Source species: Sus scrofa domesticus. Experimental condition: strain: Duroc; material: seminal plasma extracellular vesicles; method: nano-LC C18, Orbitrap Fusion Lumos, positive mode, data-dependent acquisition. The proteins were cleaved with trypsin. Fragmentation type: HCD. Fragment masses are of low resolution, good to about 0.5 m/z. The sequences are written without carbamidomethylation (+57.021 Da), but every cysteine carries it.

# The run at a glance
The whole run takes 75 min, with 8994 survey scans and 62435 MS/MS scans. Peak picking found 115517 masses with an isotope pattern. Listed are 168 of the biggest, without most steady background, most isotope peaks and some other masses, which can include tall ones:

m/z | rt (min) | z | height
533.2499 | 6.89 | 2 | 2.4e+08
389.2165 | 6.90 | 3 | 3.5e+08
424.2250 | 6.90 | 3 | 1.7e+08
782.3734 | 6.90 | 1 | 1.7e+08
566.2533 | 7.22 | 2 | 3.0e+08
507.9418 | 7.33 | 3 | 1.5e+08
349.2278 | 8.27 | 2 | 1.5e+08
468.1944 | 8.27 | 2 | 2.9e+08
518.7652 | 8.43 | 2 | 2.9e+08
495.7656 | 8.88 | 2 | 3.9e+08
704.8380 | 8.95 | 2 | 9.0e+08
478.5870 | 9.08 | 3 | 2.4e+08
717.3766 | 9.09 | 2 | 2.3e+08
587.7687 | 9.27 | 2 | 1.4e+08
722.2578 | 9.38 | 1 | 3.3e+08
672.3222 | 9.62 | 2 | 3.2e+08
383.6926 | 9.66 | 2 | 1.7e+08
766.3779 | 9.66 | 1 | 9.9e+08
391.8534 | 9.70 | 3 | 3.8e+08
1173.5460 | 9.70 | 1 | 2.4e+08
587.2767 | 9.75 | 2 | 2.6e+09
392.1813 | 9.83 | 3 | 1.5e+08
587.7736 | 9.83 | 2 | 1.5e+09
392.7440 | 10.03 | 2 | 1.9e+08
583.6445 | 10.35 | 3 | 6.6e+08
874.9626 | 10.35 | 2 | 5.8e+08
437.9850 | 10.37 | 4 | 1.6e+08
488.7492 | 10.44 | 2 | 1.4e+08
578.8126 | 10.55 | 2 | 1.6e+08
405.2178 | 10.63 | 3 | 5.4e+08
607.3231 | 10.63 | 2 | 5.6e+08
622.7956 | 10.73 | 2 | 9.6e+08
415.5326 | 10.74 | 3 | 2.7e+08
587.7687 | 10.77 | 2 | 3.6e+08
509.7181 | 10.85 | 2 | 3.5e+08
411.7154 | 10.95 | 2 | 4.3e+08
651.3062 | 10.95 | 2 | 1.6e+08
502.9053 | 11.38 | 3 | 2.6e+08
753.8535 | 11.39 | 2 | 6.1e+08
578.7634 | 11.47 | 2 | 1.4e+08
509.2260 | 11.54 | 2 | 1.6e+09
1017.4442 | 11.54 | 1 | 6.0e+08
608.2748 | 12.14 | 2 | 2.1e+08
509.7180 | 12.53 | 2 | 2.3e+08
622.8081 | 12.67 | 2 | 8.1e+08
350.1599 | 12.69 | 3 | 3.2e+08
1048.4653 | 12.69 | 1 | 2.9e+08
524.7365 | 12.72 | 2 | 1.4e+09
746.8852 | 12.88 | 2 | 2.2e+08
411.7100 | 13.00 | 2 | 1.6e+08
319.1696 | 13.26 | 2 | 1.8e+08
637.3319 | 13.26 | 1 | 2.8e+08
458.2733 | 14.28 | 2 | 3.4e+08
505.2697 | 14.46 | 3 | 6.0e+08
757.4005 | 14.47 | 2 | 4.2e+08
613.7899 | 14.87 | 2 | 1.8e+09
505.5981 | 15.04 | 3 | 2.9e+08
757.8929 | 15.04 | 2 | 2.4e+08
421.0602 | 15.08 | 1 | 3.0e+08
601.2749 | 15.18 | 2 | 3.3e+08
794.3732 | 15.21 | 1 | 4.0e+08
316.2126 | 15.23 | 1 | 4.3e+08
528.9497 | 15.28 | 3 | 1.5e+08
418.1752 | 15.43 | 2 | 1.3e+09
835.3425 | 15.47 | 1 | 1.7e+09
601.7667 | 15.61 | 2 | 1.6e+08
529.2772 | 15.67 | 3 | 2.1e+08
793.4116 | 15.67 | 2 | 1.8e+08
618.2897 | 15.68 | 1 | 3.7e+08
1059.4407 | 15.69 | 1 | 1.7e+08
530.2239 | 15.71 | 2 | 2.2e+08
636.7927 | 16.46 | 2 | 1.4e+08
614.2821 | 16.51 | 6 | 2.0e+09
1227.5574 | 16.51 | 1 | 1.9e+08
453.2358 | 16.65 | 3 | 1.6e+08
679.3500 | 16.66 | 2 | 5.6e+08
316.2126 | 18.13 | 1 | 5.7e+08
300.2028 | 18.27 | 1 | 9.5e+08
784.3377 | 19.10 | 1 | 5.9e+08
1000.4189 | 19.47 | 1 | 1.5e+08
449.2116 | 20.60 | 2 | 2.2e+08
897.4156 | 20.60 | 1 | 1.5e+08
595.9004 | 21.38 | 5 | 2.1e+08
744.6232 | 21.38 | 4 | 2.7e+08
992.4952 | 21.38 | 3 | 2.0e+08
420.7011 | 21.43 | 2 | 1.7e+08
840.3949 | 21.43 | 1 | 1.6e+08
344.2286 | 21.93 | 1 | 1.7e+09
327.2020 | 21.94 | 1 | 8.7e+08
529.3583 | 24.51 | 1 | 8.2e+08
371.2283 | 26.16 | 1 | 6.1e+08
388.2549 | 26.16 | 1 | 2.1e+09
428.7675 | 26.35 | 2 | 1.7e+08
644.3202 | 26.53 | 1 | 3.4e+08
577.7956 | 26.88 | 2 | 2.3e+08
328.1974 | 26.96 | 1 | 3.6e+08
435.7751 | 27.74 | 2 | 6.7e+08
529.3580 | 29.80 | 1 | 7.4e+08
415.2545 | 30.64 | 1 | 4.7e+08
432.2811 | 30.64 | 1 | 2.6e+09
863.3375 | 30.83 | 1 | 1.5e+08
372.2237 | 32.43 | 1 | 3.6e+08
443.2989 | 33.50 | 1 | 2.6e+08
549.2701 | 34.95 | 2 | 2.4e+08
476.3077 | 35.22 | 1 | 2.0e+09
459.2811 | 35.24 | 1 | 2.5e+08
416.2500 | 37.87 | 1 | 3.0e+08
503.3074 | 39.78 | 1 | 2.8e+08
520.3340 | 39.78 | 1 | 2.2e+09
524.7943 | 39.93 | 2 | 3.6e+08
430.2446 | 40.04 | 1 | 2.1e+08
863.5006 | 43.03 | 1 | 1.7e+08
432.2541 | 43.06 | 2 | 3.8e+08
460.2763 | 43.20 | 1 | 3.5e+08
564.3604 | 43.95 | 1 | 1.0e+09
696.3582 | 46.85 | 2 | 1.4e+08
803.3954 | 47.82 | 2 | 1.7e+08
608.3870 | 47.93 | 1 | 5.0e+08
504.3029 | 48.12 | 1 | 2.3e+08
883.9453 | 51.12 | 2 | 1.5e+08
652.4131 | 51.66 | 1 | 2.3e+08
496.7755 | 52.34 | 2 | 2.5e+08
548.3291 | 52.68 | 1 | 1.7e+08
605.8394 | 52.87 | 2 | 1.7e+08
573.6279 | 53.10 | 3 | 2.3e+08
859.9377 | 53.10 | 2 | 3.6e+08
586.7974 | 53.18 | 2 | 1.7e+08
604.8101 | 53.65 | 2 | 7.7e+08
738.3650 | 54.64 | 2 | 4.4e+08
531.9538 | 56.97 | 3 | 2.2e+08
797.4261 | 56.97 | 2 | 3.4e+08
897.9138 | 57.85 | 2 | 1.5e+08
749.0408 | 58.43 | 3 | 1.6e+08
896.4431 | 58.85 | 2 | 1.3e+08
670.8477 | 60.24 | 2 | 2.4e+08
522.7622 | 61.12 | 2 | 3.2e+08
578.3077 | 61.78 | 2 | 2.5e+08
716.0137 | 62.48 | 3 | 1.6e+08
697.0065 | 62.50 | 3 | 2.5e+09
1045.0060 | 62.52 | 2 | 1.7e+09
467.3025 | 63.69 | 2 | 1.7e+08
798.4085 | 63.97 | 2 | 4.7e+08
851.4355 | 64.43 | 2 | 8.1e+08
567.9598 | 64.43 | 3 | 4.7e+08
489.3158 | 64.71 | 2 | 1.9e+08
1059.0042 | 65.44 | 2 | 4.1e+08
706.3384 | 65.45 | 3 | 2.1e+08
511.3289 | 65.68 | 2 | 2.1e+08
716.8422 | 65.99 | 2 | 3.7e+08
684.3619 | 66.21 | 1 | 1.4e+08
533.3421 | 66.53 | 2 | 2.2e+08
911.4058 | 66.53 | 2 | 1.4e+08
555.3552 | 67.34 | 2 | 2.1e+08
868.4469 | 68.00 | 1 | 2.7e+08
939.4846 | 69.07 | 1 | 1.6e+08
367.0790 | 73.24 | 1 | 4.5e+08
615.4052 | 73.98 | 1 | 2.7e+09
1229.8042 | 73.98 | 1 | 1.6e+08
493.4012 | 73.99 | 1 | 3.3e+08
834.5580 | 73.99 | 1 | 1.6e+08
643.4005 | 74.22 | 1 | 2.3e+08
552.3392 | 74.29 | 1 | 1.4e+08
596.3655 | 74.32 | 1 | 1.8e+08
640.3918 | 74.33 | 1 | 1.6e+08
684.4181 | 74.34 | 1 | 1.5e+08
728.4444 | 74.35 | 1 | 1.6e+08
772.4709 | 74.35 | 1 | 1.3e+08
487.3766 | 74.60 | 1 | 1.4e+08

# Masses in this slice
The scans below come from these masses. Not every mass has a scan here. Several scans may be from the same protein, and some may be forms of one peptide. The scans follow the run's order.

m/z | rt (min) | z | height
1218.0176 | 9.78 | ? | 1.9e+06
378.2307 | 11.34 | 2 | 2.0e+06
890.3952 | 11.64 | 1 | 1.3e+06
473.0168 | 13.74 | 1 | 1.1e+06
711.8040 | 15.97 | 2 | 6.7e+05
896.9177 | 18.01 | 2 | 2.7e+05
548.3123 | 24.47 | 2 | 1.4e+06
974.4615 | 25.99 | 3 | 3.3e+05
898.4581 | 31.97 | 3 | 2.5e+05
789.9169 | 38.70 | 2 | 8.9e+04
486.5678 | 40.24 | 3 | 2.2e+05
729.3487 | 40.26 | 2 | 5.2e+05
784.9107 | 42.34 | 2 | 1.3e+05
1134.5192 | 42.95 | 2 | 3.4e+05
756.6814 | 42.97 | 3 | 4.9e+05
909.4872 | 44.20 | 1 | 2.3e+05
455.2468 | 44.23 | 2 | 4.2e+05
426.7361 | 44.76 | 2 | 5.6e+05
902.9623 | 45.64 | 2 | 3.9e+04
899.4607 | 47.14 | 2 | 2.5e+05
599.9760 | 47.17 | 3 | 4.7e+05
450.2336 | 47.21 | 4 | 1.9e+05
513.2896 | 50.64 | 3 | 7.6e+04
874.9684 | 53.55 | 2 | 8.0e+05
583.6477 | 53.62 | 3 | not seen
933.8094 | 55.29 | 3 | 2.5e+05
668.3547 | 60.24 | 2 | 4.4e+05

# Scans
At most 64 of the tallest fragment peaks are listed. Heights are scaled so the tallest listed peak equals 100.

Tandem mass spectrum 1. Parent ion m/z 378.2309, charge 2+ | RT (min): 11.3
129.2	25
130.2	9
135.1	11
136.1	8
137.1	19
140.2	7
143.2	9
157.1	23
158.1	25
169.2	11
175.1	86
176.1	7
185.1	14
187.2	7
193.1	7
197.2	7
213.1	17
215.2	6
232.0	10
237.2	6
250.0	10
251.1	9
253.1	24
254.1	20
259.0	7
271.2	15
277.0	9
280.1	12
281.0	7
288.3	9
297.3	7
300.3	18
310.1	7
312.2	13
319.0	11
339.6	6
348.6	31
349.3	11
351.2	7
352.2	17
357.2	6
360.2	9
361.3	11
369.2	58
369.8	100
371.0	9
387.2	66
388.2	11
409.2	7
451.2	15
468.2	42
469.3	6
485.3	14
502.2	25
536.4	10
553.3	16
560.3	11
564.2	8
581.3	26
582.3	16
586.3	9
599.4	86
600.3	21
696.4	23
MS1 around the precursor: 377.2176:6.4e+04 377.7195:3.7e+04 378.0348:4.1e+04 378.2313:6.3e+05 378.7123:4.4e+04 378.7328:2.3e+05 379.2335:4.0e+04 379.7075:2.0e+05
Candidate: LQGPKGR
ID confidence: very weak
Ions assigned:
129.2	25	?
130.2	9	?
135.1	11	?
136.1	8	?
137.1	19	?
140.2	7	?
143.2	9	?
157.1	23	y1-H2O
158.1	25	y1-NH3
169.2	11	?
175.1	86	y1
176.1	7	?
185.1	14	?
187.2	7	?
193.1	7	?
197.2	7	?
213.1	17	?
215.2	6	y2-NH3
232.0	10	y2
237.2	6	?
250.0	10	?
251.1	9	?
253.1	24	?
254.1	20	?
259.0	7	?
271.2	15	a3
277.0	9	?
280.1	12	?
281.0	7	?
288.3	9	?
297.3	7	?
300.3	18	?
310.1	7	?
312.2	13	?
319.0	11	?
339.6	6	?
348.6	31	?
349.3	11	?
351.2	7	?
352.2	17	?
357.2	6	?
360.2	9	y3
361.3	11	?
369.2	58	p-H2O²⁺
369.8	100	?
371.0	9	?
387.2	66	?
388.2	11	?
409.2	7	?
451.2	15	?
468.2	42	?
469.3	6	?
485.3	14	?
502.2	25	?
536.4	10	?
553.3	16	?
560.3	11	?
564.2	8	b6-NH3
581.3	26	b6
582.3	16	?
586.3	9	?
599.4	86	?
600.3	21	?
696.4	23	?

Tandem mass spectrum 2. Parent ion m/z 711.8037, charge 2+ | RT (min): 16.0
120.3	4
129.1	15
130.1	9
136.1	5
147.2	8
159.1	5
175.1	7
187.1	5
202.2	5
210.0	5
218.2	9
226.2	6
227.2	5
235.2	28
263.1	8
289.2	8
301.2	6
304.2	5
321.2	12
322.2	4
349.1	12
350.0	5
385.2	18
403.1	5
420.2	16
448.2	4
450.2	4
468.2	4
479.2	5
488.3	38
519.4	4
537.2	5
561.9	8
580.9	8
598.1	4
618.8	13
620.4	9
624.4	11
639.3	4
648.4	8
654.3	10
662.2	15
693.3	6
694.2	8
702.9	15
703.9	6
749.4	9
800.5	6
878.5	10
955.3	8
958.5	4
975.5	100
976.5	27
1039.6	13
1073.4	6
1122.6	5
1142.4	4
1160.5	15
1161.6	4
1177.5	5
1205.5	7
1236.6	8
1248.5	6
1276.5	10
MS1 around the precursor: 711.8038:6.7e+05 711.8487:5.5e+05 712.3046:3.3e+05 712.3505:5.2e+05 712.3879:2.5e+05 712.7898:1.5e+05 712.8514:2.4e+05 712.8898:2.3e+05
Candidate: DFSSCSRDSYAK
ID confidence: very strong
Ions assigned:
120.3	4	?
129.1	15	y1-H2O
130.1	9	?
136.1	5	Y immonium
147.2	8	y1
159.1	5	?
175.1	7	?
187.1	5	?
202.2	5	?
210.0	5	?
218.2	9	y2
226.2	6	?
227.2	5	?
235.2	28	a2
263.1	8	b2
289.2	8	?
301.2	6	?
304.2	5	?
321.2	12	?
322.2	4	?
349.1	12	?
350.0	5	?
385.2	18	?
403.1	5	?
420.2	16	?
448.2	4	?
450.2	4	y4-H2O
468.2	4	y4
479.2	5	?
488.3	38	?
519.4	4	?
537.2	5	y9²⁺
561.9	8	?
580.9	8	y10²⁺
598.1	4	?
618.8	13	?
620.4	9	?
624.4	11	?
639.3	4	?
648.4	8	?
654.3	10	y11²⁺
662.2	15	?
693.3	6	?
694.2	8	?
702.9	15	p-H2O²⁺
703.9	6	?
749.4	9	?
800.5	6	?
878.5	10	?
955.3	8	b8
958.5	4	?
975.5	100	?
976.5	27	?
1039.6	13	?
1073.4	6	y9
1122.6	5	?
1142.4	4	y10-H2O
1160.5	15	y10
1161.6	4	y10 M+1
1177.5	5	a10
1205.5	7	b10
1236.6	8	?
1248.5	6	a11
1276.5	10	b11

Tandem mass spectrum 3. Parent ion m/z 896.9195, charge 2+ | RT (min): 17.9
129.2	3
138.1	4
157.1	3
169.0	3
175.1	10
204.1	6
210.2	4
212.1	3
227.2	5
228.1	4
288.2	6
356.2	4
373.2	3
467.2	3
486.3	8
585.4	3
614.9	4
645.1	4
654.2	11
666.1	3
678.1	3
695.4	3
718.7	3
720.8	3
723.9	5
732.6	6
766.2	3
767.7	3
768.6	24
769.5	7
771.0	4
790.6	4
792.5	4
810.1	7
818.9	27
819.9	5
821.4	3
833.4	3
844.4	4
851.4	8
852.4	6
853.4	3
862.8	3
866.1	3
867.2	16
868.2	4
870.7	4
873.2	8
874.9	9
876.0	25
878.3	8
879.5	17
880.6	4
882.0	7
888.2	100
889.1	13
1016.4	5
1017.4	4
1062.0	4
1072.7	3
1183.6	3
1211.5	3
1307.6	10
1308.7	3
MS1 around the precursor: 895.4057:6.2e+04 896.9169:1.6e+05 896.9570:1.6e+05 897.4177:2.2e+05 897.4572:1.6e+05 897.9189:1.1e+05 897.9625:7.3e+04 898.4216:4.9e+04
Candidate: SRELPGHTGYLSCCR
ID confidence: very strong
Ions assigned:
129.2	3	?
138.1	4	?
157.1	3	y1-H2O
169.0	3	?
175.1	10	y1
204.1	6	?
210.2	4	?
212.1	3	?
227.2	5	b2-NH3
228.1	4	?
288.2	6	?
356.2	4	b3-NH3
373.2	3	b3
467.2	3	?
486.3	8	b4
585.4	3	?
614.9	4	?
645.1	4	?
654.2	11	y11²⁺
666.1	3	?
678.1	3	?
695.4	3	y5
718.7	3	?
720.8	3	?
723.9	5	?
732.6	6	?
766.2	3	?
767.7	3	?
768.6	24	?
769.5	7	?
771.0	4	?
790.6	4	?
792.5	4	?
810.1	7	?
818.9	27	?
819.9	5	?
821.4	3	?
833.4	3	?
844.4	4	?
851.4	8	?
852.4	6	?
853.4	3	?
862.8	3	?
866.1	3	?
867.2	16	?
868.2	4	?
870.7	4	?
873.2	8	?
874.9	9	?
876.0	25	?
878.3	8	b8
879.5	17	?
880.6	4	?
882.0	7	?
888.2	100	p-H2O²⁺
889.1	13	?
1016.4	5	y8
1017.4	4	?
1062.0	4	?
1072.7	3	?
1183.6	3	a11
1211.5	3	b11
1307.6	10	y11
1308.7	3	y11 M+1

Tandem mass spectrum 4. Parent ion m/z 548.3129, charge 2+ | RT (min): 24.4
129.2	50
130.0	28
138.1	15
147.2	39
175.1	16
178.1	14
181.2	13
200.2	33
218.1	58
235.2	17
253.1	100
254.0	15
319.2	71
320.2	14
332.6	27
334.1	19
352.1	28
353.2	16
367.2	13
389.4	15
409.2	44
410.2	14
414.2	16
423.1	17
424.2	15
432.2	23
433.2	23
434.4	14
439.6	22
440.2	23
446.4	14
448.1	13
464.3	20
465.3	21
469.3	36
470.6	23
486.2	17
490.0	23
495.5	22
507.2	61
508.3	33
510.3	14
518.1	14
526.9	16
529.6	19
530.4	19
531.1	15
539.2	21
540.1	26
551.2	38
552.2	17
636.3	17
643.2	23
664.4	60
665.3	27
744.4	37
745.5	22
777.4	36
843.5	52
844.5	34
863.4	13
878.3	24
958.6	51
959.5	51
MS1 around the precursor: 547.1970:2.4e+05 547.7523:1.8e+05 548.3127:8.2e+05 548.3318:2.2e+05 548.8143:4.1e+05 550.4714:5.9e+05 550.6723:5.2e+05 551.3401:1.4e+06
Candidate: HDVAQLITAK
ID confidence: very strong
Ions assigned:
129.2	50	y1-H2O
130.0	28	?
138.1	15	?
147.2	39	y1
175.1	16	?
178.1	14	?
181.2	13	?
200.2	33	y2-H2O
218.1	58	y2
235.2	17	b2-H2O
253.1	100	b2
254.0	15	?
319.2	71	y3
320.2	14	?
332.6	27	?
334.1	19	b3-H2O
352.1	28	b3
353.2	16	?
367.2	13	?
389.4	15	?
409.2	44	?
410.2	14	?
414.2	16	?
423.1	17	b4
424.2	15	?
432.2	23	y4
433.2	23	?
434.4	14	?
439.6	22	?
440.2	23	?
446.4	14	?
448.1	13	?
464.3	20	?
465.3	21	?
469.3	36	?
470.6	23	?
486.2	17	?
490.0	23	?
495.5	22	?
507.2	61	?
508.3	33	?
510.3	14	?
518.1	14	?
526.9	16	?
529.6	19	?
530.4	19	?
531.1	15	?
539.2	21	p-H2O²⁺
540.1	26	?
551.2	38	b5
552.2	17	b5 M+1
636.3	17	?
643.2	23	?
664.4	60	b6
665.3	27	b6 M+1
744.4	37	y7
745.5	22	y7 M+1
777.4	36	b7
843.5	52	y8
844.5	34	y8 M+1
863.4	13	?
878.3	24	b8
958.6	51	y9
959.5	51	?

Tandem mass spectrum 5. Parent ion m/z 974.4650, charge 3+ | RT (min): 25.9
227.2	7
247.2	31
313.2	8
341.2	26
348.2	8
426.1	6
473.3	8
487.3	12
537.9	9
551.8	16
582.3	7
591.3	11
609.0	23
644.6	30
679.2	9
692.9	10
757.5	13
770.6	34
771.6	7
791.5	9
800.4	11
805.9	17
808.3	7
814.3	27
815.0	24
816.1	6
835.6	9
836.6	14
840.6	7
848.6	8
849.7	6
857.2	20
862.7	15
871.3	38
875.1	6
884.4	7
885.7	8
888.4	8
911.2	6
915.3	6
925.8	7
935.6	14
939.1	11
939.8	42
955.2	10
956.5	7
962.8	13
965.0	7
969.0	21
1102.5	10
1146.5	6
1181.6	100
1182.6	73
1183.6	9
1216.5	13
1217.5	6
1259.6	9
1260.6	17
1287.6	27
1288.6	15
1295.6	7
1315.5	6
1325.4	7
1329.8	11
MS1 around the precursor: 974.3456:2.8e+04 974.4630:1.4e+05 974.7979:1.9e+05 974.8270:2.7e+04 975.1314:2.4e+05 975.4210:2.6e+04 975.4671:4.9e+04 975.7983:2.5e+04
Candidate: AASFRSSEHENAPENIPEAGRVHSTPM
ID confidence: very strong
Ions assigned:
227.2	7	?
247.2	31	y2
313.2	8	?
341.2	26	?
348.2	8	y3
426.1	6	?
473.3	8	?
487.3	12	b9²⁺
537.9	9	?
551.8	16	b10²⁺
582.3	7	?
591.3	11	y11²⁺
609.0	23	b11²⁺
644.6	30	b12²⁺ or y18-H2O³⁺
679.2	9	?
692.9	10	b13²⁺
757.5	13	b14²⁺
770.6	34	?
771.6	7	?
791.5	9	?
800.4	11	?
805.9	17	b15-NH3²⁺ or b15-H2O²⁺
808.3	7	?
814.3	27	b15²⁺
815.0	24	?
816.1	6	?
835.6	9	?
836.6	14	b8
840.6	7	?
848.6	8	?
849.7	6	?
857.2	20	?
862.7	15	?
871.3	38	b16²⁺
875.1	6	?
884.4	7	y8
885.7	8	?
888.4	8	?
911.2	6	?
915.3	6	?
925.8	7	?
935.6	14	?
939.1	11	?
939.8	42	?
955.2	10	?
956.5	7	b9-NH3
962.8	13	?
965.0	7	?
969.0	21	?
1102.5	10	b10
1146.5	6	?
1181.6	100	y11
1182.6	73	y11 M+1
1183.6	9	?
1216.5	13	b11
1217.5	6	b11 M+1
1259.6	9	a12
1260.6	17	?
1287.6	27	b12 or b24²⁺
1288.6	15	?
1295.6	7	?
1315.5	6	?
1325.4	7	?
1329.8	11	?

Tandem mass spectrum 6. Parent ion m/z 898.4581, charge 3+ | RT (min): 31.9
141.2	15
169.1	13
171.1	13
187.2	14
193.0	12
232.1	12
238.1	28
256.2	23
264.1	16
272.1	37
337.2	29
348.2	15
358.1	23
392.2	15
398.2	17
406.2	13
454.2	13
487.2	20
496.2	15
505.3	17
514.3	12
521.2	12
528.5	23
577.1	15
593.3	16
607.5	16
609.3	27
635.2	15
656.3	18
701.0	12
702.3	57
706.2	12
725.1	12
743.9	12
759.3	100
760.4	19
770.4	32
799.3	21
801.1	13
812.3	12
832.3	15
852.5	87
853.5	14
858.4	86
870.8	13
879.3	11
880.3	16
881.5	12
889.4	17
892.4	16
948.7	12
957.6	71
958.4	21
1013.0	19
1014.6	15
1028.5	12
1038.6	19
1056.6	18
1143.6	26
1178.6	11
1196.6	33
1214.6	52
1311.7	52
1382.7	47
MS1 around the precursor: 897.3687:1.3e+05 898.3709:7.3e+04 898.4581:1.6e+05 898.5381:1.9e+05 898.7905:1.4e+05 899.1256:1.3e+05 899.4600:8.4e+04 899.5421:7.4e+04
Candidate: [Acetyl]-ASGSAGKPTGEAASPAPASVVVGGASSQPR
ID confidence: strong
Ions assigned:
141.2	15	?
169.1	13	?
171.1	13	?
187.2	14	?
193.0	12	?
232.1	12	?
238.1	28	?
256.2	23	?
264.1	16	?
272.1	37	y2
337.2	29	?
348.2	15	?
358.1	23	?
392.2	15	?
398.2	17	b5-H2O
406.2	13	?
454.2	13	?
487.2	20	y4
496.2	15	?
505.3	17	?
514.3	12	?
521.2	12	?
528.5	23	?
577.1	15	?
593.3	16	?
607.5	16	?
609.3	27	?
635.2	15	?
656.3	18	b15²⁺ or y14²⁺
701.0	12	?
702.3	57	y7
706.2	12	?
725.1	12	?
743.9	12	?
759.3	100	y8
760.4	19	y8 M+1
770.4	32	?
799.3	21	b9
801.1	13	?
812.3	12	?
832.3	15	?
852.5	87	?
853.5	14	?
858.4	86	y9
870.8	13	?
879.3	11	?
880.3	16	?
881.5	12	?
889.4	17	?
892.4	16	?
948.7	12	?
957.6	71	y10
958.4	21	y10 M+1
1013.0	19	?
1014.6	15	?
1028.5	12	a12
1038.6	19	?
1056.6	18	y11
1143.6	26	y12
1178.6	11	?
1196.6	33	y13-H2O or b14-H2O
1214.6	52	b14 or y13
1311.7	52	y14
1382.7	47	y15 or b16

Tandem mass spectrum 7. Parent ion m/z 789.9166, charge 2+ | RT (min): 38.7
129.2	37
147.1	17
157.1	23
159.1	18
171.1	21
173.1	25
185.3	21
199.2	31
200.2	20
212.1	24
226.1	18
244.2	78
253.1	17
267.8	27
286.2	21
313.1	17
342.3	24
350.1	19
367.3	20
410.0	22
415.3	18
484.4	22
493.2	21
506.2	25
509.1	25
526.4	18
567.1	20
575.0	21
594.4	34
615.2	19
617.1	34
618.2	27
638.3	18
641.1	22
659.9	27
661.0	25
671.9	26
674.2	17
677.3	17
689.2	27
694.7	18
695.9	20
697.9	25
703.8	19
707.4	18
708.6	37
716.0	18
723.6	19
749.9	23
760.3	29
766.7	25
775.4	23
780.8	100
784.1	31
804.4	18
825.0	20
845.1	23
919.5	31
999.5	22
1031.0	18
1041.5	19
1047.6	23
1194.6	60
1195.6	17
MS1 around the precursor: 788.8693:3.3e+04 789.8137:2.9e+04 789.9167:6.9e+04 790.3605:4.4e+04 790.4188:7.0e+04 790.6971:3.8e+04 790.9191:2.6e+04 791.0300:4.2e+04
Candidate: SPTVFQDKLMSTPK
ID confidence: very strong
Ions assigned:
129.2	37	y1-H2O
147.1	17	y1
157.1	23	a2
159.1	18	?
171.1	21	?
173.1	25	?
185.3	21	?
199.2	31	?
200.2	20	?
212.1	24	?
226.1	18	y2-H2O
244.2	78	y2
253.1	17	?
267.8	27	?
286.2	21	b3
313.1	17	?
342.3	24	?
350.1	19	?
367.3	20	?
410.0	22	?
415.3	18	?
484.4	22	?
493.2	21	?
506.2	25	?
509.1	25	?
526.4	18	?
567.1	20	?
575.0	21	?
594.4	34	?
615.2	19	?
617.1	34	?
618.2	27	?
638.3	18	?
641.1	22	?
659.9	27	?
661.0	25	?
671.9	26	?
674.2	17	?
677.3	17	?
689.2	27	?
694.7	18	?
695.9	20	?
697.9	25	y12²⁺
703.8	19	?
707.4	18	?
708.6	37	?
716.0	18	?
723.6	19	?
749.9	23	?
760.3	29	?
766.7	25	?
775.4	23	b7
780.8	100	p-H2O²⁺
784.1	31	?
804.4	18	y7
825.0	20	?
845.1	23	?
919.5	31	y8
999.5	22	b9-NH3
1031.0	18	?
1041.5	19	?
1047.6	23	y9
1194.6	60	y10
1195.6	17	y10 M+1

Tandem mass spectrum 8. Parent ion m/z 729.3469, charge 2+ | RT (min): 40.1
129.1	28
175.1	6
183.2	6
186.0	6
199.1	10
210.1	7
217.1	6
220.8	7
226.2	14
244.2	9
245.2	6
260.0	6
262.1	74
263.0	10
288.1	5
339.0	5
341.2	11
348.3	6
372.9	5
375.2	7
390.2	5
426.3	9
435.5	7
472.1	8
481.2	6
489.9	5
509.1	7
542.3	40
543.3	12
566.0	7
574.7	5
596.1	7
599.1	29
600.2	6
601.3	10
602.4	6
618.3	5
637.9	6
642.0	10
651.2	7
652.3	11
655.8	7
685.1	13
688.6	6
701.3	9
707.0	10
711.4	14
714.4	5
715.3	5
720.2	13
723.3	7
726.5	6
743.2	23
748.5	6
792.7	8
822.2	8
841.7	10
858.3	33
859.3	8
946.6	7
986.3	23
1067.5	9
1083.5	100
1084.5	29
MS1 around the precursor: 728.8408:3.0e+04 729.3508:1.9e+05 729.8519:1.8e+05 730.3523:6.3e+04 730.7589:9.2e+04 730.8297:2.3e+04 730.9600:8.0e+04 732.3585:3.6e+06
Candidate: FNLPKDFSSCSR
ID confidence: very strong
Ions assigned:
129.1	28	?
175.1	6	y1
183.2	6	?
186.0	6	?
199.1	10	?
210.1	7	?
217.1	6	?
220.8	7	?
226.2	14	?
244.2	9	y2-H2O or b2-H2O
245.2	6	?
260.0	6	?
262.1	74	y2 or b2
263.0	10	?
288.1	5	?
339.0	5	?
341.2	11	?
348.3	6	?
372.9	5	?
375.2	7	b3
390.2	5	?
426.3	9	?
435.5	7	?
472.1	8	b4
481.2	6	?
489.9	5	?
509.1	7	y4
542.3	40	y9²⁺
543.3	12	?
566.0	7	?
574.7	5	?
596.1	7	y5
599.1	29	?
600.2	6	?
601.3	10	?
602.4	6	?
618.3	5	?
637.9	6	?
642.0	10	?
651.2	7	?
652.3	11	?
655.8	7	y11²⁺
685.1	13	?
688.6	6	?
701.3	9	?
707.0	10	?
711.4	14	?
714.4	5	?
715.3	5	b6
720.2	13	p-H2O²⁺
723.3	7	?
726.5	6	?
743.2	23	y6
748.5	6	?
792.7	8	?
822.2	8	?
841.7	10	?
858.3	33	y7
859.3	8	y7 M+1
946.6	7	?
986.3	23	y8
1067.5	9	?
1083.5	100	y9
1084.5	29	y9 M+1

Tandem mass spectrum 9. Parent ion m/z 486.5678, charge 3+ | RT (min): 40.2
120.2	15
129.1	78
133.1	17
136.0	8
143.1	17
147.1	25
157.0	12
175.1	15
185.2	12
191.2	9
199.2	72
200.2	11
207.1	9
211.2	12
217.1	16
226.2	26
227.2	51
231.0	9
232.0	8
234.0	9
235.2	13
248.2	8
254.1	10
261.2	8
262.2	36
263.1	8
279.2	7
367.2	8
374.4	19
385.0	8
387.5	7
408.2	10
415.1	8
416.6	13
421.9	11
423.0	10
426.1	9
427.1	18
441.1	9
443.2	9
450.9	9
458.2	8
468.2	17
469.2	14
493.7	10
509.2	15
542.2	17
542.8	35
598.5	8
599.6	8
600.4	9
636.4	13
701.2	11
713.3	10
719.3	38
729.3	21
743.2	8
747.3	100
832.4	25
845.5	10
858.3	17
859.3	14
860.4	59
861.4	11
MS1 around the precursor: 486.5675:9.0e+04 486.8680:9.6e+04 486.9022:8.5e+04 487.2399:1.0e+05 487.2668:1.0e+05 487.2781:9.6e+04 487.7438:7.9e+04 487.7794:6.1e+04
The same neutral mass as scan 8, at another charge and at about the same time. Shared peaks include scan 8's y1, y4, y6, y7 and y9²⁺.
Candidate: FNLPKDFSSCSR
ID confidence: strong
Ions assigned:
120.2	15	?
129.1	78	?
133.1	17	?
136.0	8	?
143.1	17	?
147.1	25	?
157.0	12	?
175.1	15	y1
185.2	12	?
191.2	9	?
199.2	72	?
200.2	11	?
207.1	9	?
211.2	12	?
217.1	16	?
226.2	26	?
227.2	51	?
231.0	9	?
232.0	8	?
234.0	9	a2
235.2	13	?
248.2	8	?
254.1	10	?
261.2	8	?
262.2	36	y2
263.1	8	?
279.2	7	?
367.2	8	?
374.4	19	?
385.0	8	?
387.5	7	?
408.2	10	?
415.1	8	?
416.6	13	?
421.9	11	?
423.0	10	?
426.1	9	?
427.1	18	?
441.1	9	?
443.2	9	?
450.9	9	?
458.2	8	?
468.2	17	?
469.2	14	?
493.7	10	y8²⁺
509.2	15	y4
542.2	17	y9²⁺
542.8	35	?
598.5	8	?
599.6	8	?
600.4	9	b5
636.4	13	?
701.2	11	?
713.3	10	?
719.3	38	?
729.3	21	?
743.2	8	y6
747.3	100	?
832.4	25	?
845.5	10	?
858.3	17	y7
859.3	14	?
860.4	59	?
861.4	11	?

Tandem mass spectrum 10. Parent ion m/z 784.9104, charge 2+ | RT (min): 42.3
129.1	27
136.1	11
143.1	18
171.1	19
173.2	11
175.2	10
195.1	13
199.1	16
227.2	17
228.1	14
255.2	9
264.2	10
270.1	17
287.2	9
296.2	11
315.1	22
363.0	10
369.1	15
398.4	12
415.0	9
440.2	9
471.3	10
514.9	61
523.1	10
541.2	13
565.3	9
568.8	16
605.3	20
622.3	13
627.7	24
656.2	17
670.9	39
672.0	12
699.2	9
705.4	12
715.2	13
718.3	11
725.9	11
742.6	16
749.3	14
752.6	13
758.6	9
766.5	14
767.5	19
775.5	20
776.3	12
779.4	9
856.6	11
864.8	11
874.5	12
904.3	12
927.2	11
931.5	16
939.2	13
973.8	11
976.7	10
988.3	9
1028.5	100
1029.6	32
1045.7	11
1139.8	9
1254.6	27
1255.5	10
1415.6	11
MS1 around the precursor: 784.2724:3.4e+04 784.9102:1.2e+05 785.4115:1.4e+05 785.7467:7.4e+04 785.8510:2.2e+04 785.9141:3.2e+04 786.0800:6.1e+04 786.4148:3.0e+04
Candidate: GLGSPEPGPTAPYLGR
ID confidence: very strong
Ions assigned:
129.1	27	?
136.1	11	Y immonium
143.1	18	a2
171.1	19	b2
173.2	11	?
175.2	10	y1
195.1	13	?
199.1	16	?
227.2	17	?
228.1	14	b3
255.2	9	?
264.2	10	?
270.1	17	?
287.2	9	a4
296.2	11	?
315.1	22	b4
363.0	10	?
369.1	15	?
398.4	12	?
415.0	9	?
440.2	9	?
471.3	10	?
514.9	61	y10²⁺
523.1	10	b6-H2O
541.2	13	b6
565.3	9	?
568.8	16	?
605.3	20	y5
622.3	13	?
627.7	24	?
656.2	17	?
670.9	39	?
672.0	12	?
699.2	9	?
705.4	12	?
715.2	13	?
718.3	11	?
725.9	11	?
742.6	16	?
749.3	14	?
752.6	13	?
758.6	9	?
766.5	14	?
767.5	19	?
775.5	20	?
776.3	12	?
779.4	9	?
856.6	11	?
864.8	11	?
874.5	12	y8
904.3	12	?
927.2	11	?
931.5	16	y9
939.2	13	?
973.8	11	?
976.7	10	?
988.3	9	?
1028.5	100	y10
1029.6	32	y10 M+1
1045.7	11	?
1139.8	9	?
1254.6	27	y12
1255.5	10	y12 M+1
1415.6	11	?

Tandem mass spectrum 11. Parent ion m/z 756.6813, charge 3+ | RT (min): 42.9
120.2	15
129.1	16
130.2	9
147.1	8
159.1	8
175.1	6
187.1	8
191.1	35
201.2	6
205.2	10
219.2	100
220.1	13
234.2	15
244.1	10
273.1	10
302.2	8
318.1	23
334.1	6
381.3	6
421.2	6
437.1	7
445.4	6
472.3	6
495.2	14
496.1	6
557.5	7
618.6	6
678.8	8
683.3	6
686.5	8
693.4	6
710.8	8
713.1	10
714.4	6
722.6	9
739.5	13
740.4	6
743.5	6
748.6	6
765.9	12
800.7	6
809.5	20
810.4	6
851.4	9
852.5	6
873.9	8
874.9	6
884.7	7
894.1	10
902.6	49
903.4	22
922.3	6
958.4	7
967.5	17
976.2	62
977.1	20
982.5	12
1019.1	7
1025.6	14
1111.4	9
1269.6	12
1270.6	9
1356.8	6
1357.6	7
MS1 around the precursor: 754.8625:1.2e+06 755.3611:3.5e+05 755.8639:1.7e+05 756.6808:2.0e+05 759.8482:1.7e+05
Candidate: FAVFGESSSSGTEMNNKNFSK
ID confidence: very strong
Ions assigned:
120.2	15	?
129.1	16	y1-H2O
130.2	9	?
147.1	8	y1
159.1	8	?
175.1	6	?
187.1	8	?
191.1	35	a2
201.2	6	?
205.2	10	?
219.2	100	b2
220.1	13	?
234.2	15	y2
244.1	10	?
273.1	10	?
302.2	8	?
318.1	23	b3
334.1	6	?
381.3	6	y3
421.2	6	?
437.1	7	?
445.4	6	?
472.3	6	?
495.2	14	y4
496.1	6	y4 M+1
557.5	7	?
618.6	6	?
678.8	8	y12²⁺
683.3	6	?
686.5	8	?
693.4	6	?
710.8	8	?
713.1	10	?
714.4	6	?
722.6	9	y13²⁺
739.5	13	?
740.4	6	?
743.5	6	?
748.6	6	?
765.9	12	y14²⁺
800.7	6	?
809.5	20	y15²⁺
810.4	6	?
851.4	9	y7
852.5	6	y7 M+1
873.9	8	y16²⁺
874.9	6	?
884.7	7	?
894.1	10	?
902.6	49	y17²⁺
903.4	22	?
922.3	6	?
958.4	7	?
967.5	17	?
976.2	62	y18²⁺
977.1	20	?
982.5	12	y8
1019.1	7	?
1025.6	14	y19²⁺
1111.4	9	y9
1269.6	12	y11
1270.6	9	y11 M+1
1356.8	6	?
1357.6	7	?

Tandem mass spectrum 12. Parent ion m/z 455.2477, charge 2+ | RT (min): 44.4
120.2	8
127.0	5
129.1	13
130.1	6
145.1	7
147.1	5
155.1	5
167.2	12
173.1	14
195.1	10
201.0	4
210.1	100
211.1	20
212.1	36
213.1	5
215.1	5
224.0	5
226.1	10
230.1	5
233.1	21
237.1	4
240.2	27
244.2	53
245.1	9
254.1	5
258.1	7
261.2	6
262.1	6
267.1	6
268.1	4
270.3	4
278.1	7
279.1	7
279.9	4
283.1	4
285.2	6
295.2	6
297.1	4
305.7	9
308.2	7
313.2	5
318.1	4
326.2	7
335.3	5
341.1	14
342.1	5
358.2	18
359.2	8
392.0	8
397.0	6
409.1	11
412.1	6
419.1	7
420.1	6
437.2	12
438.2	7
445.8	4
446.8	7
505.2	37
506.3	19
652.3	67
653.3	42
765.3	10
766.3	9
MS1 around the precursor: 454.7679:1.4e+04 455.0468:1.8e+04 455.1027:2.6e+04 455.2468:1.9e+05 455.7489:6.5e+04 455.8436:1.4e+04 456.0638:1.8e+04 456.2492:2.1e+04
Candidate: GSLFFNPK
ID confidence: strong
Ions assigned:
120.2	8	?
127.0	5	b2-H2O
129.1	13	y1-H2O
130.1	6	?
145.1	7	b2
147.1	5	y1
155.1	5	?
167.2	12	?
173.1	14	?
195.1	10	?
201.0	4	?
210.1	100	?
211.1	20	?
212.1	36	?
213.1	5	?
215.1	5	?
224.0	5	?
226.1	10	y2-H2O
230.1	5	a3
233.1	21	?
237.1	4	?
240.2	27	b3-H2O
244.2	53	y2
245.1	9	?
254.1	5	?
258.1	7	b3
261.2	6	?
262.1	6	?
267.1	6	?
268.1	4	?
270.3	4	?
278.1	7	?
279.1	7	?
279.9	4	?
283.1	4	?
285.2	6	?
295.2	6	?
297.1	4	?
305.7	9	?
308.2	7	?
313.2	5	?
318.1	4	?
326.2	7	?
335.3	5	?
341.1	14	y3-NH3
342.1	5	?
358.2	18	y3
359.2	8	?
392.0	8	?
397.0	6	?
409.1	11	?
412.1	6	?
419.1	7	?
420.1	6	?
437.2	12	?
438.2	7	?
445.8	4	?
446.8	7	?
505.2	37	y4
506.3	19	?
652.3	67	y5
653.3	42	?
765.3	10	y6
766.3	9	?

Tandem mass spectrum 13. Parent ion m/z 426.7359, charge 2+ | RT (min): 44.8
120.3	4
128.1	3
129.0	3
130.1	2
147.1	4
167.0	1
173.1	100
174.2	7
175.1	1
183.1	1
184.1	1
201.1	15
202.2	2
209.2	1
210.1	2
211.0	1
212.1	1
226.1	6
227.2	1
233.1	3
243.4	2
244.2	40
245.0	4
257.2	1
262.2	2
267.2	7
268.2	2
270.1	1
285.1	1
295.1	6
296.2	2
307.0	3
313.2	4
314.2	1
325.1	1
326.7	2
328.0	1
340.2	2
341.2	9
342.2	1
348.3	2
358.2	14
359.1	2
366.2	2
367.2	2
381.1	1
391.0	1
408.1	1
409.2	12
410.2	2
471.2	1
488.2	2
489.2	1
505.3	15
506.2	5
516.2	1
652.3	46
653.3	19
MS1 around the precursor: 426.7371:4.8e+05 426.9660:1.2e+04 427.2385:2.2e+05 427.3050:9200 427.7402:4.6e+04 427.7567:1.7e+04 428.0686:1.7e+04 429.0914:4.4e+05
Candidate: SLFFNPK
ID confidence: weak
Alternatives: SIFFNPK [weak]
Ions assigned for the first candidate:
120.3	4	?
128.1	3	?
129.0	3	y1-H2O
130.1	2	?
147.1	4	y1
167.0	1	?
173.1	100	a2
174.2	7	?
175.1	1	?
183.1	1	?
184.1	1	?
201.1	15	b2
202.2	2	?
209.2	1	?
210.1	2	?
211.0	1	?
212.1	1	?
226.1	6	y2-H2O
227.2	1	?
233.1	3	?
243.4	2	?
244.2	40	y2
245.0	4	?
257.2	1	?
262.2	2	?
267.2	7	?
268.2	2	?
270.1	1	?
285.1	1	?
295.1	6	?
296.2	2	?
307.0	3	?
313.2	4	?
314.2	1	?
325.1	1	?
326.7	2	?
328.0	1	?
340.2	2	y3-H2O
341.2	9	y3-NH3
342.2	1	?
348.3	2	?
358.2	14	y3
359.1	2	y3 M+1
366.2	2	?
367.2	2	?
381.1	1	?
391.0	1	?
408.1	1	?
409.2	12	?
410.2	2	?
471.2	1	?
488.2	2	?
489.2	1	?
505.3	15	y4
506.2	5	y4 M+1
516.2	1	?
652.3	46	y5
653.3	19	y5 M+1

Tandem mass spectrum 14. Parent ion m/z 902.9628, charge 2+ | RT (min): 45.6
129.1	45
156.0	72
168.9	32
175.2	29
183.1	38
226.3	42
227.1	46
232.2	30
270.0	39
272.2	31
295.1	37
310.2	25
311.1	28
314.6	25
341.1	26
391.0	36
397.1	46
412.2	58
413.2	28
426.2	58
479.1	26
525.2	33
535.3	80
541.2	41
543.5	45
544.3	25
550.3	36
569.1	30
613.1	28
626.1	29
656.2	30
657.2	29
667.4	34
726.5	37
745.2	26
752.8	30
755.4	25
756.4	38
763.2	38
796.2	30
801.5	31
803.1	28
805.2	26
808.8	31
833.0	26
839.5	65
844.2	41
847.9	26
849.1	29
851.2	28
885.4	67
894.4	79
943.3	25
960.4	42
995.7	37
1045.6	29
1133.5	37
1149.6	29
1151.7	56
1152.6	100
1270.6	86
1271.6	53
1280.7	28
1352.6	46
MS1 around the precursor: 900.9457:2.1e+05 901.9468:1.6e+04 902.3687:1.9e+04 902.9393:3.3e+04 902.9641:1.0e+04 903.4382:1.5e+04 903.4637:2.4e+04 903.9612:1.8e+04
Candidate: LPATAAEPEVAVISNGEH
ID confidence: strong
Ions assigned:
129.1	45	?
156.0	72	y1
168.9	32	?
175.2	29	?
183.1	38	a2
226.3	42	?
227.1	46	?
232.2	30	?
270.0	39	?
272.2	31	?
295.1	37	?
310.2	25	?
311.1	28	?
314.6	25	?
341.1	26	?
391.0	36	?
397.1	46	?
412.2	58	?
413.2	28	?
426.2	58	?
479.1	26	?
525.2	33	b6
535.3	80	?
541.2	41	?
543.5	45	y5
544.3	25	?
550.3	36	?
569.1	30	?
613.1	28	?
626.1	29	?
656.2	30	y6
657.2	29	?
667.4	34	?
726.5	37	?
745.2	26	?
752.8	30	?
755.4	25	y7
756.4	38	?
763.2	38	?
796.2	30	?
801.5	31	?
803.1	28	?
805.2	26	?
808.8	31	?
833.0	26	?
839.5	65	?
844.2	41	?
847.9	26	?
849.1	29	?
851.2	28	?
885.4	67	?
894.4	79	p-H2O²⁺
943.3	25	?
960.4	42	?
995.7	37	?
1045.6	29	?
1133.5	37	?
1149.6	29	b12
1151.7	56	y11
1152.6	100	?
1270.6	86	?
1271.6	53	?
1280.7	28	y12
1352.6	46	?

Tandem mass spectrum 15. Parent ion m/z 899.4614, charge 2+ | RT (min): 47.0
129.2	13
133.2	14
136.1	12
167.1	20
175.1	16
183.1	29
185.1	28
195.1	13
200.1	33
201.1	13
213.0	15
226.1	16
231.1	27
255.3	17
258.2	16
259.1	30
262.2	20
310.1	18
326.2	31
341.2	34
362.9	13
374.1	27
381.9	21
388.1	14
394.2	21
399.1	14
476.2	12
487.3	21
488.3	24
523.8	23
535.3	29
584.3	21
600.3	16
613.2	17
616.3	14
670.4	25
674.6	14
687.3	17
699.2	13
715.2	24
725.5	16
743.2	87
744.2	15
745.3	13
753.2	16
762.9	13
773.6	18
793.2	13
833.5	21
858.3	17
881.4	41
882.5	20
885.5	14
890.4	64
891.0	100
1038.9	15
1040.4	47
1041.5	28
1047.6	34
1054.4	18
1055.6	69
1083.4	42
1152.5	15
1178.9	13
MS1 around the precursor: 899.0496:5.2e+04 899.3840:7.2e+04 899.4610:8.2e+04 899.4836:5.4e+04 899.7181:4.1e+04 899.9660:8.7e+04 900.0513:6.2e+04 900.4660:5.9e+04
Against scan 9, this peptide measures about 340.23 Da heavier. Recurring here: scan 9's y1, y2, y6 and y7.
Candidate: ALRFNLPKDFSSCSR
ID confidence: moderate
Ions assigned:
129.2	13	?
133.2	14	?
136.1	12	?
167.1	20	b2-H2O
175.1	16	y1
183.1	29	?
185.1	28	b2
195.1	13	?
200.1	33	?
201.1	13	?
213.0	15	?
226.1	16	?
231.1	27	?
255.3	17	?
258.2	16	?
259.1	30	?
262.2	20	y2
310.1	18	?
326.2	31	?
341.2	34	b3
362.9	13	?
374.1	27	?
381.9	21	?
388.1	14	?
394.2	21	?
399.1	14	?
476.2	12	?
487.3	21	?
488.3	24	b4
523.8	23	?
535.3	29	?
584.3	21	b5-H2O
600.3	16	?
613.2	17	?
616.3	14	?
670.4	25	?
674.6	14	?
687.3	17	a6
699.2	13	?
715.2	24	b6
725.5	16	?
743.2	87	y6
744.2	15	y6 M+1
745.3	13	?
753.2	16	?
762.9	13	?
773.6	18	?
793.2	13	?
833.5	21	?
858.3	17	y7
881.4	41	?
882.5	20	?
885.5	14	?
890.4	64	p-H2O²⁺
891.0	100	?
1038.9	15	?
1040.4	47	?
1041.5	28	?
1047.6	34	?
1054.4	18	?
1055.6	69	b9
1083.4	42	y9
1152.5	15	?
1178.9	13	?

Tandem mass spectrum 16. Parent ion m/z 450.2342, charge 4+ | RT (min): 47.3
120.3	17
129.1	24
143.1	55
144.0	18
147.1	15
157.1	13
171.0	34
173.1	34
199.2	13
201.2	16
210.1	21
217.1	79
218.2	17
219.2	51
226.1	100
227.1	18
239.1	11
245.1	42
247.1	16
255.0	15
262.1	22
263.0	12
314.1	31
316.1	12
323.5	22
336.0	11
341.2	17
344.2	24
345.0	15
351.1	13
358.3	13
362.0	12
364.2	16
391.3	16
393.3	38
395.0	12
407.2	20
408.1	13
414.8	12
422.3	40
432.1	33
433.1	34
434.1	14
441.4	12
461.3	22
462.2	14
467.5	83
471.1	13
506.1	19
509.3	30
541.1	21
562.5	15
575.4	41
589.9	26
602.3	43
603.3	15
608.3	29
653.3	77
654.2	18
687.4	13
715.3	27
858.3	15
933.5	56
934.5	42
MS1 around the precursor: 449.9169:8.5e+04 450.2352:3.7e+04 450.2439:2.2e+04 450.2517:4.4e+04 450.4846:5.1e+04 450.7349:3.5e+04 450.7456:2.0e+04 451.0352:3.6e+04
Compared with scan 9, the neutral mass is about 340.23 Da heavier. Shared peaks include that scan's y2, y4 and y7.
Candidate: ALRFNLPKDFSSCSR
ID confidence: strong
Ions assigned:
120.3	17	F immonium
129.1	24	?
143.1	55	?
144.0	18	?
147.1	15	?
157.1	13	a2 or y1-H2O
171.0	34	b3²⁺
173.1	34	?
199.2	13	?
201.2	16	?
210.1	21	?
217.1	79	?
218.2	17	?
219.2	51	?
226.1	100	?
227.1	18	?
239.1	11	?
245.1	42	b4²⁺ or y2-NH3
247.1	16	?
255.0	15	?
262.1	22	y2
263.0	12	?
314.1	31	?
316.1	12	?
323.5	22	?
336.0	11	?
341.2	17	b3
344.2	24	?
345.0	15	?
351.1	13	?
358.3	13	b6²⁺
362.0	12	y9³⁺
364.2	16	?
391.3	16	?
393.3	38	?
395.0	12	?
407.2	20	b7²⁺
408.1	13	?
414.8	12	?
422.3	40	y3
432.1	33	?
433.1	34	?
434.1	14	?
441.4	12	?
461.3	22	?
462.2	14	?
467.5	83	?
471.1	13	?
506.1	19	?
509.3	30	y4
541.1	21	?
562.5	15	?
575.4	41	?
589.9	26	?
602.3	43	b5 or b10²⁺
603.3	15	?
608.3	29	?
653.3	77	?
654.2	18	?
687.4	13	?
715.3	27	b6
858.3	15	y7
933.5	56	?
934.5	42	?

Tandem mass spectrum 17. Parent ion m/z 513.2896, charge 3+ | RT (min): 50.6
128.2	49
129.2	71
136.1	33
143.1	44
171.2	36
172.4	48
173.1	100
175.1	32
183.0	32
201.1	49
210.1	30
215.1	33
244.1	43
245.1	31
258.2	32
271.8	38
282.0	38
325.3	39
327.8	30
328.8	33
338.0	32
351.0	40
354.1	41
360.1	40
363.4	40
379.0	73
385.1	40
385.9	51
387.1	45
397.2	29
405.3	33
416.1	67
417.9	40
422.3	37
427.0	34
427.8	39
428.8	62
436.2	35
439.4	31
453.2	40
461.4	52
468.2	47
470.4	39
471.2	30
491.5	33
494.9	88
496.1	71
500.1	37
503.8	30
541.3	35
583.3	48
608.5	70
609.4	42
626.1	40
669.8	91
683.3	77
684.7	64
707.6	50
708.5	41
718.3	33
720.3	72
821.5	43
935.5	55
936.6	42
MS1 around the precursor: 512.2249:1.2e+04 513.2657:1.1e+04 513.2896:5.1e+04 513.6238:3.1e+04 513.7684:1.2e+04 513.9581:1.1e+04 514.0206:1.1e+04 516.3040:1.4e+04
Candidate: VTSTDVDIVFSKVK
ID confidence: very strong
Ions assigned:
128.2	49	?
129.2	71	?
136.1	33	?
143.1	44	?
171.2	36	?
172.4	48	?
173.1	100	a2
175.1	32	?
183.0	32	?
201.1	49	b2
210.1	30	?
215.1	33	?
244.1	43	?
245.1	31	?
258.2	32	?
271.8	38	?
282.0	38	?
325.3	39	?
327.8	30	?
328.8	33	?
338.0	32	?
351.0	40	?
354.1	41	?
360.1	40	?
363.4	40	?
379.0	73	?
385.1	40	?
385.9	51	?
387.1	45	?
397.2	29	?
405.3	33	?
416.1	67	?
417.9	40	?
422.3	37	?
427.0	34	?
427.8	39	?
428.8	62	?
436.2	35	?
439.4	31	?
453.2	40	?
461.4	52	y4
468.2	47	?
470.4	39	?
471.2	30	?
491.5	33	?
494.9	88	?
496.1	71	?
500.1	37	?
503.8	30	?
541.3	35	?
583.3	48	?
608.5	70	y5
609.4	42	?
626.1	40	y11²⁺
669.8	91	y12²⁺
683.3	77	?
684.7	64	?
707.6	50	y6
708.5	41	?
718.3	33	b7
720.3	72	y13²⁺
821.5	43	?
935.5	55	y8
936.6	42	y8 M+1

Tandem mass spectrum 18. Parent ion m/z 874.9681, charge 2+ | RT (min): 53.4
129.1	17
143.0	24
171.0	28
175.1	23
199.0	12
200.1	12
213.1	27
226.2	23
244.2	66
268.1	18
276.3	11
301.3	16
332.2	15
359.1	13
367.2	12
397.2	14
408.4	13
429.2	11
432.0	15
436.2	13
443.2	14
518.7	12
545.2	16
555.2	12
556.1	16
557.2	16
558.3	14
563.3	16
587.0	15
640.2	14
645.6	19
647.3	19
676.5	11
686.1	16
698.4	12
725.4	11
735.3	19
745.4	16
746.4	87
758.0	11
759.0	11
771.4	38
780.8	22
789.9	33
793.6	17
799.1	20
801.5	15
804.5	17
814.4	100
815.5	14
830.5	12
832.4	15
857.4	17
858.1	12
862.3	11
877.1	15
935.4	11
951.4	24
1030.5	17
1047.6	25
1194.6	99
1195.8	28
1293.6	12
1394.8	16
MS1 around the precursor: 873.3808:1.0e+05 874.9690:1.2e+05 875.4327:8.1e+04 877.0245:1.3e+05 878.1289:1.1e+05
Compared with scan 7, this peptide measures about 170.10 Da heavier. Shared peaks include that scan's y2, y7, y9 and y10.
Candidate: GLSPTVFQDKLMSTPK
ID confidence: very strong
Ions assigned:
129.1	17	y1-H2O
143.0	24	?
171.0	28	b2
175.1	23	?
199.0	12	?
200.1	12	?
213.1	27	?
226.2	23	y2-H2O
244.2	66	y2
268.1	18	?
276.3	11	?
301.3	16	?
332.2	15	?
359.1	13	?
367.2	12	?
397.2	14	?
408.4	13	?
429.2	11	?
432.0	15	?
436.2	13	?
443.2	14	?
518.7	12	?
545.2	16	?
555.2	12	?
556.1	16	?
557.2	16	?
558.3	14	?
563.3	16	y5
587.0	15	?
640.2	14	?
645.6	19	?
647.3	19	?
676.5	11	y6
686.1	16	?
698.4	12	?
725.4	11	?
735.3	19	?
745.4	16	?
746.4	87	y13²⁺
758.0	11	?
759.0	11	?
771.4	38	?
780.8	22	?
789.9	33	y14²⁺
793.6	17	?
799.1	20	?
801.5	15	?
804.5	17	y7
814.4	100	?
815.5	14	?
830.5	12	b8
832.4	15	?
857.4	17	?
858.1	12	?
862.3	11	?
877.1	15	?
935.4	11	?
951.4	24	?
1030.5	17	?
1047.6	25	y9
1194.6	99	y10
1195.8	28	?
1293.6	12	y11
1394.8	16	y12

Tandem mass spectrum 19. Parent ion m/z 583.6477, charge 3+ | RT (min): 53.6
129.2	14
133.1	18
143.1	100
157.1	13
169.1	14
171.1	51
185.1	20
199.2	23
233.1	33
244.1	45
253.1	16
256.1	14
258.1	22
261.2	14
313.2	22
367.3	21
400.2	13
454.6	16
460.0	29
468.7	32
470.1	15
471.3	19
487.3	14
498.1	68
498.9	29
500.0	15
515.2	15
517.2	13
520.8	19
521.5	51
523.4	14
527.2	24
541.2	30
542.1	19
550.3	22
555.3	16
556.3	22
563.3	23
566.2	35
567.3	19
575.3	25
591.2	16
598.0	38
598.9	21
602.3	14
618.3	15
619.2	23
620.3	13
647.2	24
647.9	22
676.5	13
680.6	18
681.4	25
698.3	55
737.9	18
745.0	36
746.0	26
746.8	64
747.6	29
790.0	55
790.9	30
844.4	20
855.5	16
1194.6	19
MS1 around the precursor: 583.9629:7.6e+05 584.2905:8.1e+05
Same neutral mass as scan 18, at another charge and at about the same time. Recurring here: scan 18's b2, y2, y5, y6, y10, y13²⁺ and y14²⁺.
Candidate: GLSPTVFQDKLMSTPK
ID confidence: very strong
Ions assigned:
129.2	14	y1-H2O
133.1	18	?
143.1	100	a2
157.1	13	?
169.1	14	?
171.1	51	b2
185.1	20	?
199.2	23	?
233.1	33	?
244.1	45	y2
253.1	16	?
256.1	14	?
258.1	22	b3
261.2	14	?
313.2	22	?
367.3	21	?
400.2	13	?
454.6	16	?
460.0	29	?
468.7	32	?
470.1	15	?
471.3	19	?
487.3	14	?
498.1	68	y13³⁺
498.9	29	?
500.0	15	?
515.2	15	?
517.2	13	?
520.8	19	?
521.5	51	?
523.4	14	?
527.2	24	y14³⁺ or a6
541.2	30	?
542.1	19	?
550.3	22	?
555.3	16	b6
556.3	22	?
563.3	23	y5
566.2	35	?
567.3	19	?
575.3	25	?
591.2	16	?
598.0	38	y10²⁺
598.9	21	?
602.3	14	?
618.3	15	?
619.2	23	?
620.3	13	?
647.2	24	y11²⁺
647.9	22	?
676.5	13	y6
680.6	18	?
681.4	25	?
698.3	55	y12²⁺
737.9	18	?
745.0	36	?
746.0	26	?
746.8	64	y13²⁺
747.6	29	?
790.0	55	y14²⁺
790.9	30	?
844.4	20	?
855.5	16	?
1194.6	19	y10

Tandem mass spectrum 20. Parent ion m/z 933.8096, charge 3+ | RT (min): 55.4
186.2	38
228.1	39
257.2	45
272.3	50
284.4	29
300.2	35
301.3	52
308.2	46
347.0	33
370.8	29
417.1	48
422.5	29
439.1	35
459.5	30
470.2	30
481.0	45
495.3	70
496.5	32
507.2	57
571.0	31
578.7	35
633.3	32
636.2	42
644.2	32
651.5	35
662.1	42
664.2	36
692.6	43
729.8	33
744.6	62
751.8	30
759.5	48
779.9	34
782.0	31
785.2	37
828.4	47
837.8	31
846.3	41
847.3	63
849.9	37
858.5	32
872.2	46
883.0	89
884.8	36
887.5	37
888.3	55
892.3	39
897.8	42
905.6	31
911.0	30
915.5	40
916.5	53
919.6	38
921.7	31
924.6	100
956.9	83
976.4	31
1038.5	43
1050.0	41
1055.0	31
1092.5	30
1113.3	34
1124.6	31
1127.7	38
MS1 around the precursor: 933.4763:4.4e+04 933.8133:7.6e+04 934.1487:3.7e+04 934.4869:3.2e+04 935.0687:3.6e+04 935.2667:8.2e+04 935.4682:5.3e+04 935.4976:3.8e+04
Candidate: none found

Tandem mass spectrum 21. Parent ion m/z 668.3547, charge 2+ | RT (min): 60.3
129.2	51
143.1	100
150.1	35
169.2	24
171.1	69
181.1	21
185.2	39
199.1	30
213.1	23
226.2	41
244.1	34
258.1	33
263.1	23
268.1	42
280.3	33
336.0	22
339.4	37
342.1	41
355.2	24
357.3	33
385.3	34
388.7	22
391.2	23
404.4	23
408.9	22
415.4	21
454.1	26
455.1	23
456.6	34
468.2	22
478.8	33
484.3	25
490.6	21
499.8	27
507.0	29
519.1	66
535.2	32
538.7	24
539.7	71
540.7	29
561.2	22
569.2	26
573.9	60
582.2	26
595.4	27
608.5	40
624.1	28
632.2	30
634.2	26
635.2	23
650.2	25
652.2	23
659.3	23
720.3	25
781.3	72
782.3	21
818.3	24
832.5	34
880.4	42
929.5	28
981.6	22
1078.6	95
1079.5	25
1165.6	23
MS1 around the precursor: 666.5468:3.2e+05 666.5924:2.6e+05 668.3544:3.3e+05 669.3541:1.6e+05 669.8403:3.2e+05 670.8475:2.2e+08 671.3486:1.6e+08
Compared with scan 19, this peptide measures about 413.23 Da lighter. Recurring here: scan 19's b2 and b3. Moved by the same mass: that scan's y5 to 150.1 (y1 here), y6 to 263.1 (y2 here), y10 to 781.3 (y6 here).
Candidate: GLSPTVFQDKLM
ID confidence: very strong
Ions assigned:
129.2	51	?
143.1	100	a2
150.1	35	y1
169.2	24	?
171.1	69	b2
181.1	21	?
185.2	39	?
199.1	30	?
213.1	23	?
226.2	41	?
244.1	34	?
258.1	33	b3
263.1	23	y2
268.1	42	?
280.3	33	?
336.0	22	?
339.4	37	?
342.1	41	?
355.2	24	b4
357.3	33	?
385.3	34	?
388.7	22	?
391.2	23	y3
404.4	23	?
408.9	22	?
415.4	21	?
454.1	26	?
455.1	23	?
456.6	34	?
468.2	22	?
478.8	33	?
484.3	25	?
490.6	21	?
499.8	27	?
507.0	29	?
519.1	66	?
535.2	32	?
538.7	24	?
539.7	71	y9²⁺
540.7	29	?
561.2	22	?
569.2	26	?
573.9	60	?
582.2	26	?
595.4	27	?
608.5	40	?
624.1	28	?
632.2	30	?
634.2	26	y5
635.2	23	?
650.2	25	?
652.2	23	?
659.3	23	p-H2O²⁺
720.3	25	?
781.3	72	y6
782.3	21	y6 M+1
818.3	24	?
832.5	34	?
880.4	42	y7
929.5	28	?
981.6	22	y8
1078.6	95	y9
1079.5	25	y9 M+1
1165.6	23	y10

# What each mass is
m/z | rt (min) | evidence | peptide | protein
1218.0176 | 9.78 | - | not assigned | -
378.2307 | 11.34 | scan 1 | LQGPKGR (only a guess) | -
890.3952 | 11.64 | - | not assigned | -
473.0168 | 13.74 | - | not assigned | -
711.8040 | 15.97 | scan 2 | DFSSCSRDSYAK | ADAM28
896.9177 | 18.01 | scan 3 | SRELPGHTGYLSCCR | Guanine nucleotide-binding protein G(I)/G(S)/G(T) subunit beta-2 (A0A480ZG01)
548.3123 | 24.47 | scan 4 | HDVAQLITAK | ADAM28
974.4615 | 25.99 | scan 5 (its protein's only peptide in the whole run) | AASFRSSEHENAPENIPEAGRVHSTPM | PDZK1IP1 (rests on one peptide)
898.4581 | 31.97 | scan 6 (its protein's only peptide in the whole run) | [Acetyl]-ASGSAGKPTGEAASPAPASVVVGGASSQPR | TLNRD1 (rests on one peptide)
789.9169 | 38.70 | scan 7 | SPTVFQDKLMSTPK | ADAM28
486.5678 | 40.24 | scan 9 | FNLPKDFSSCSR | ADAM28
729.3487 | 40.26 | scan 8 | FNLPKDFSSCSR | ADAM28
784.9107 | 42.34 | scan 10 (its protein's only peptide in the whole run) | GLGSPEPGPTAPYLGR | ZDHHC5 (rests on one peptide)
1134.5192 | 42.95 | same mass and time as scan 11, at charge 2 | FAVFGESSSSGTEMNNKNFSK | TPPP2
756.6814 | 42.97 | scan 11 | FAVFGESSSSGTEMNNKNFSK | TPPP2
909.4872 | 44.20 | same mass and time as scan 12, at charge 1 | GSLFFNPK | CLU
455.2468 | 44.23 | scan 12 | GSLFFNPK | CLU
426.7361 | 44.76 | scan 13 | SLFFNPK (I or L uncertain) | CLU
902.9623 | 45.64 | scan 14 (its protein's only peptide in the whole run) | LPATAAEPEVAVISNGEH | HMGCS1 (rests on one peptide)
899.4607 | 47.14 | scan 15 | ALRFNLPKDFSSCSR (uncertain) | ADAM28, if the peptide is right
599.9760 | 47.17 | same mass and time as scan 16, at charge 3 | ALRFNLPKDFSSCSR | ADAM28
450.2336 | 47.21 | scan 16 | ALRFNLPKDFSSCSR | ADAM28
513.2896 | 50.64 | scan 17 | VTSTDVDIVFSKVK | TPPP2
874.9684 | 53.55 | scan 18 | GLSPTVFQDKLMSTPK | ADAM28
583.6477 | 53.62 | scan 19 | GLSPTVFQDKLMSTPK | ADAM28
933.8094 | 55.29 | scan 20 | not assigned | -
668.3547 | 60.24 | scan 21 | GLSPTVFQDKLM | ADAM28

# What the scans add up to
- Scans 2, 4, 7, 8, 9, 16, 18, 19 and 21: 7 peptides of ADAM metallopeptidase domain 28 (ADAM28, A0A0B8S0C4). These scans cover residues 291-300, 368-387 and 755-770 of its 776 residues. Scan 15 may belong here too.
- Scans 11 and 17: 2 peptides of Tubulin polymerization promoting protein family member 2 (TPPP2, A0A8D0QLY7). These scans cover residues 12-32 and 45-58 of its 171 residues.
- Scans 12 and 13: 2 peptides of Clusterin (CLU, Q29549). These scans cover residues 215-222 of its 446 residues.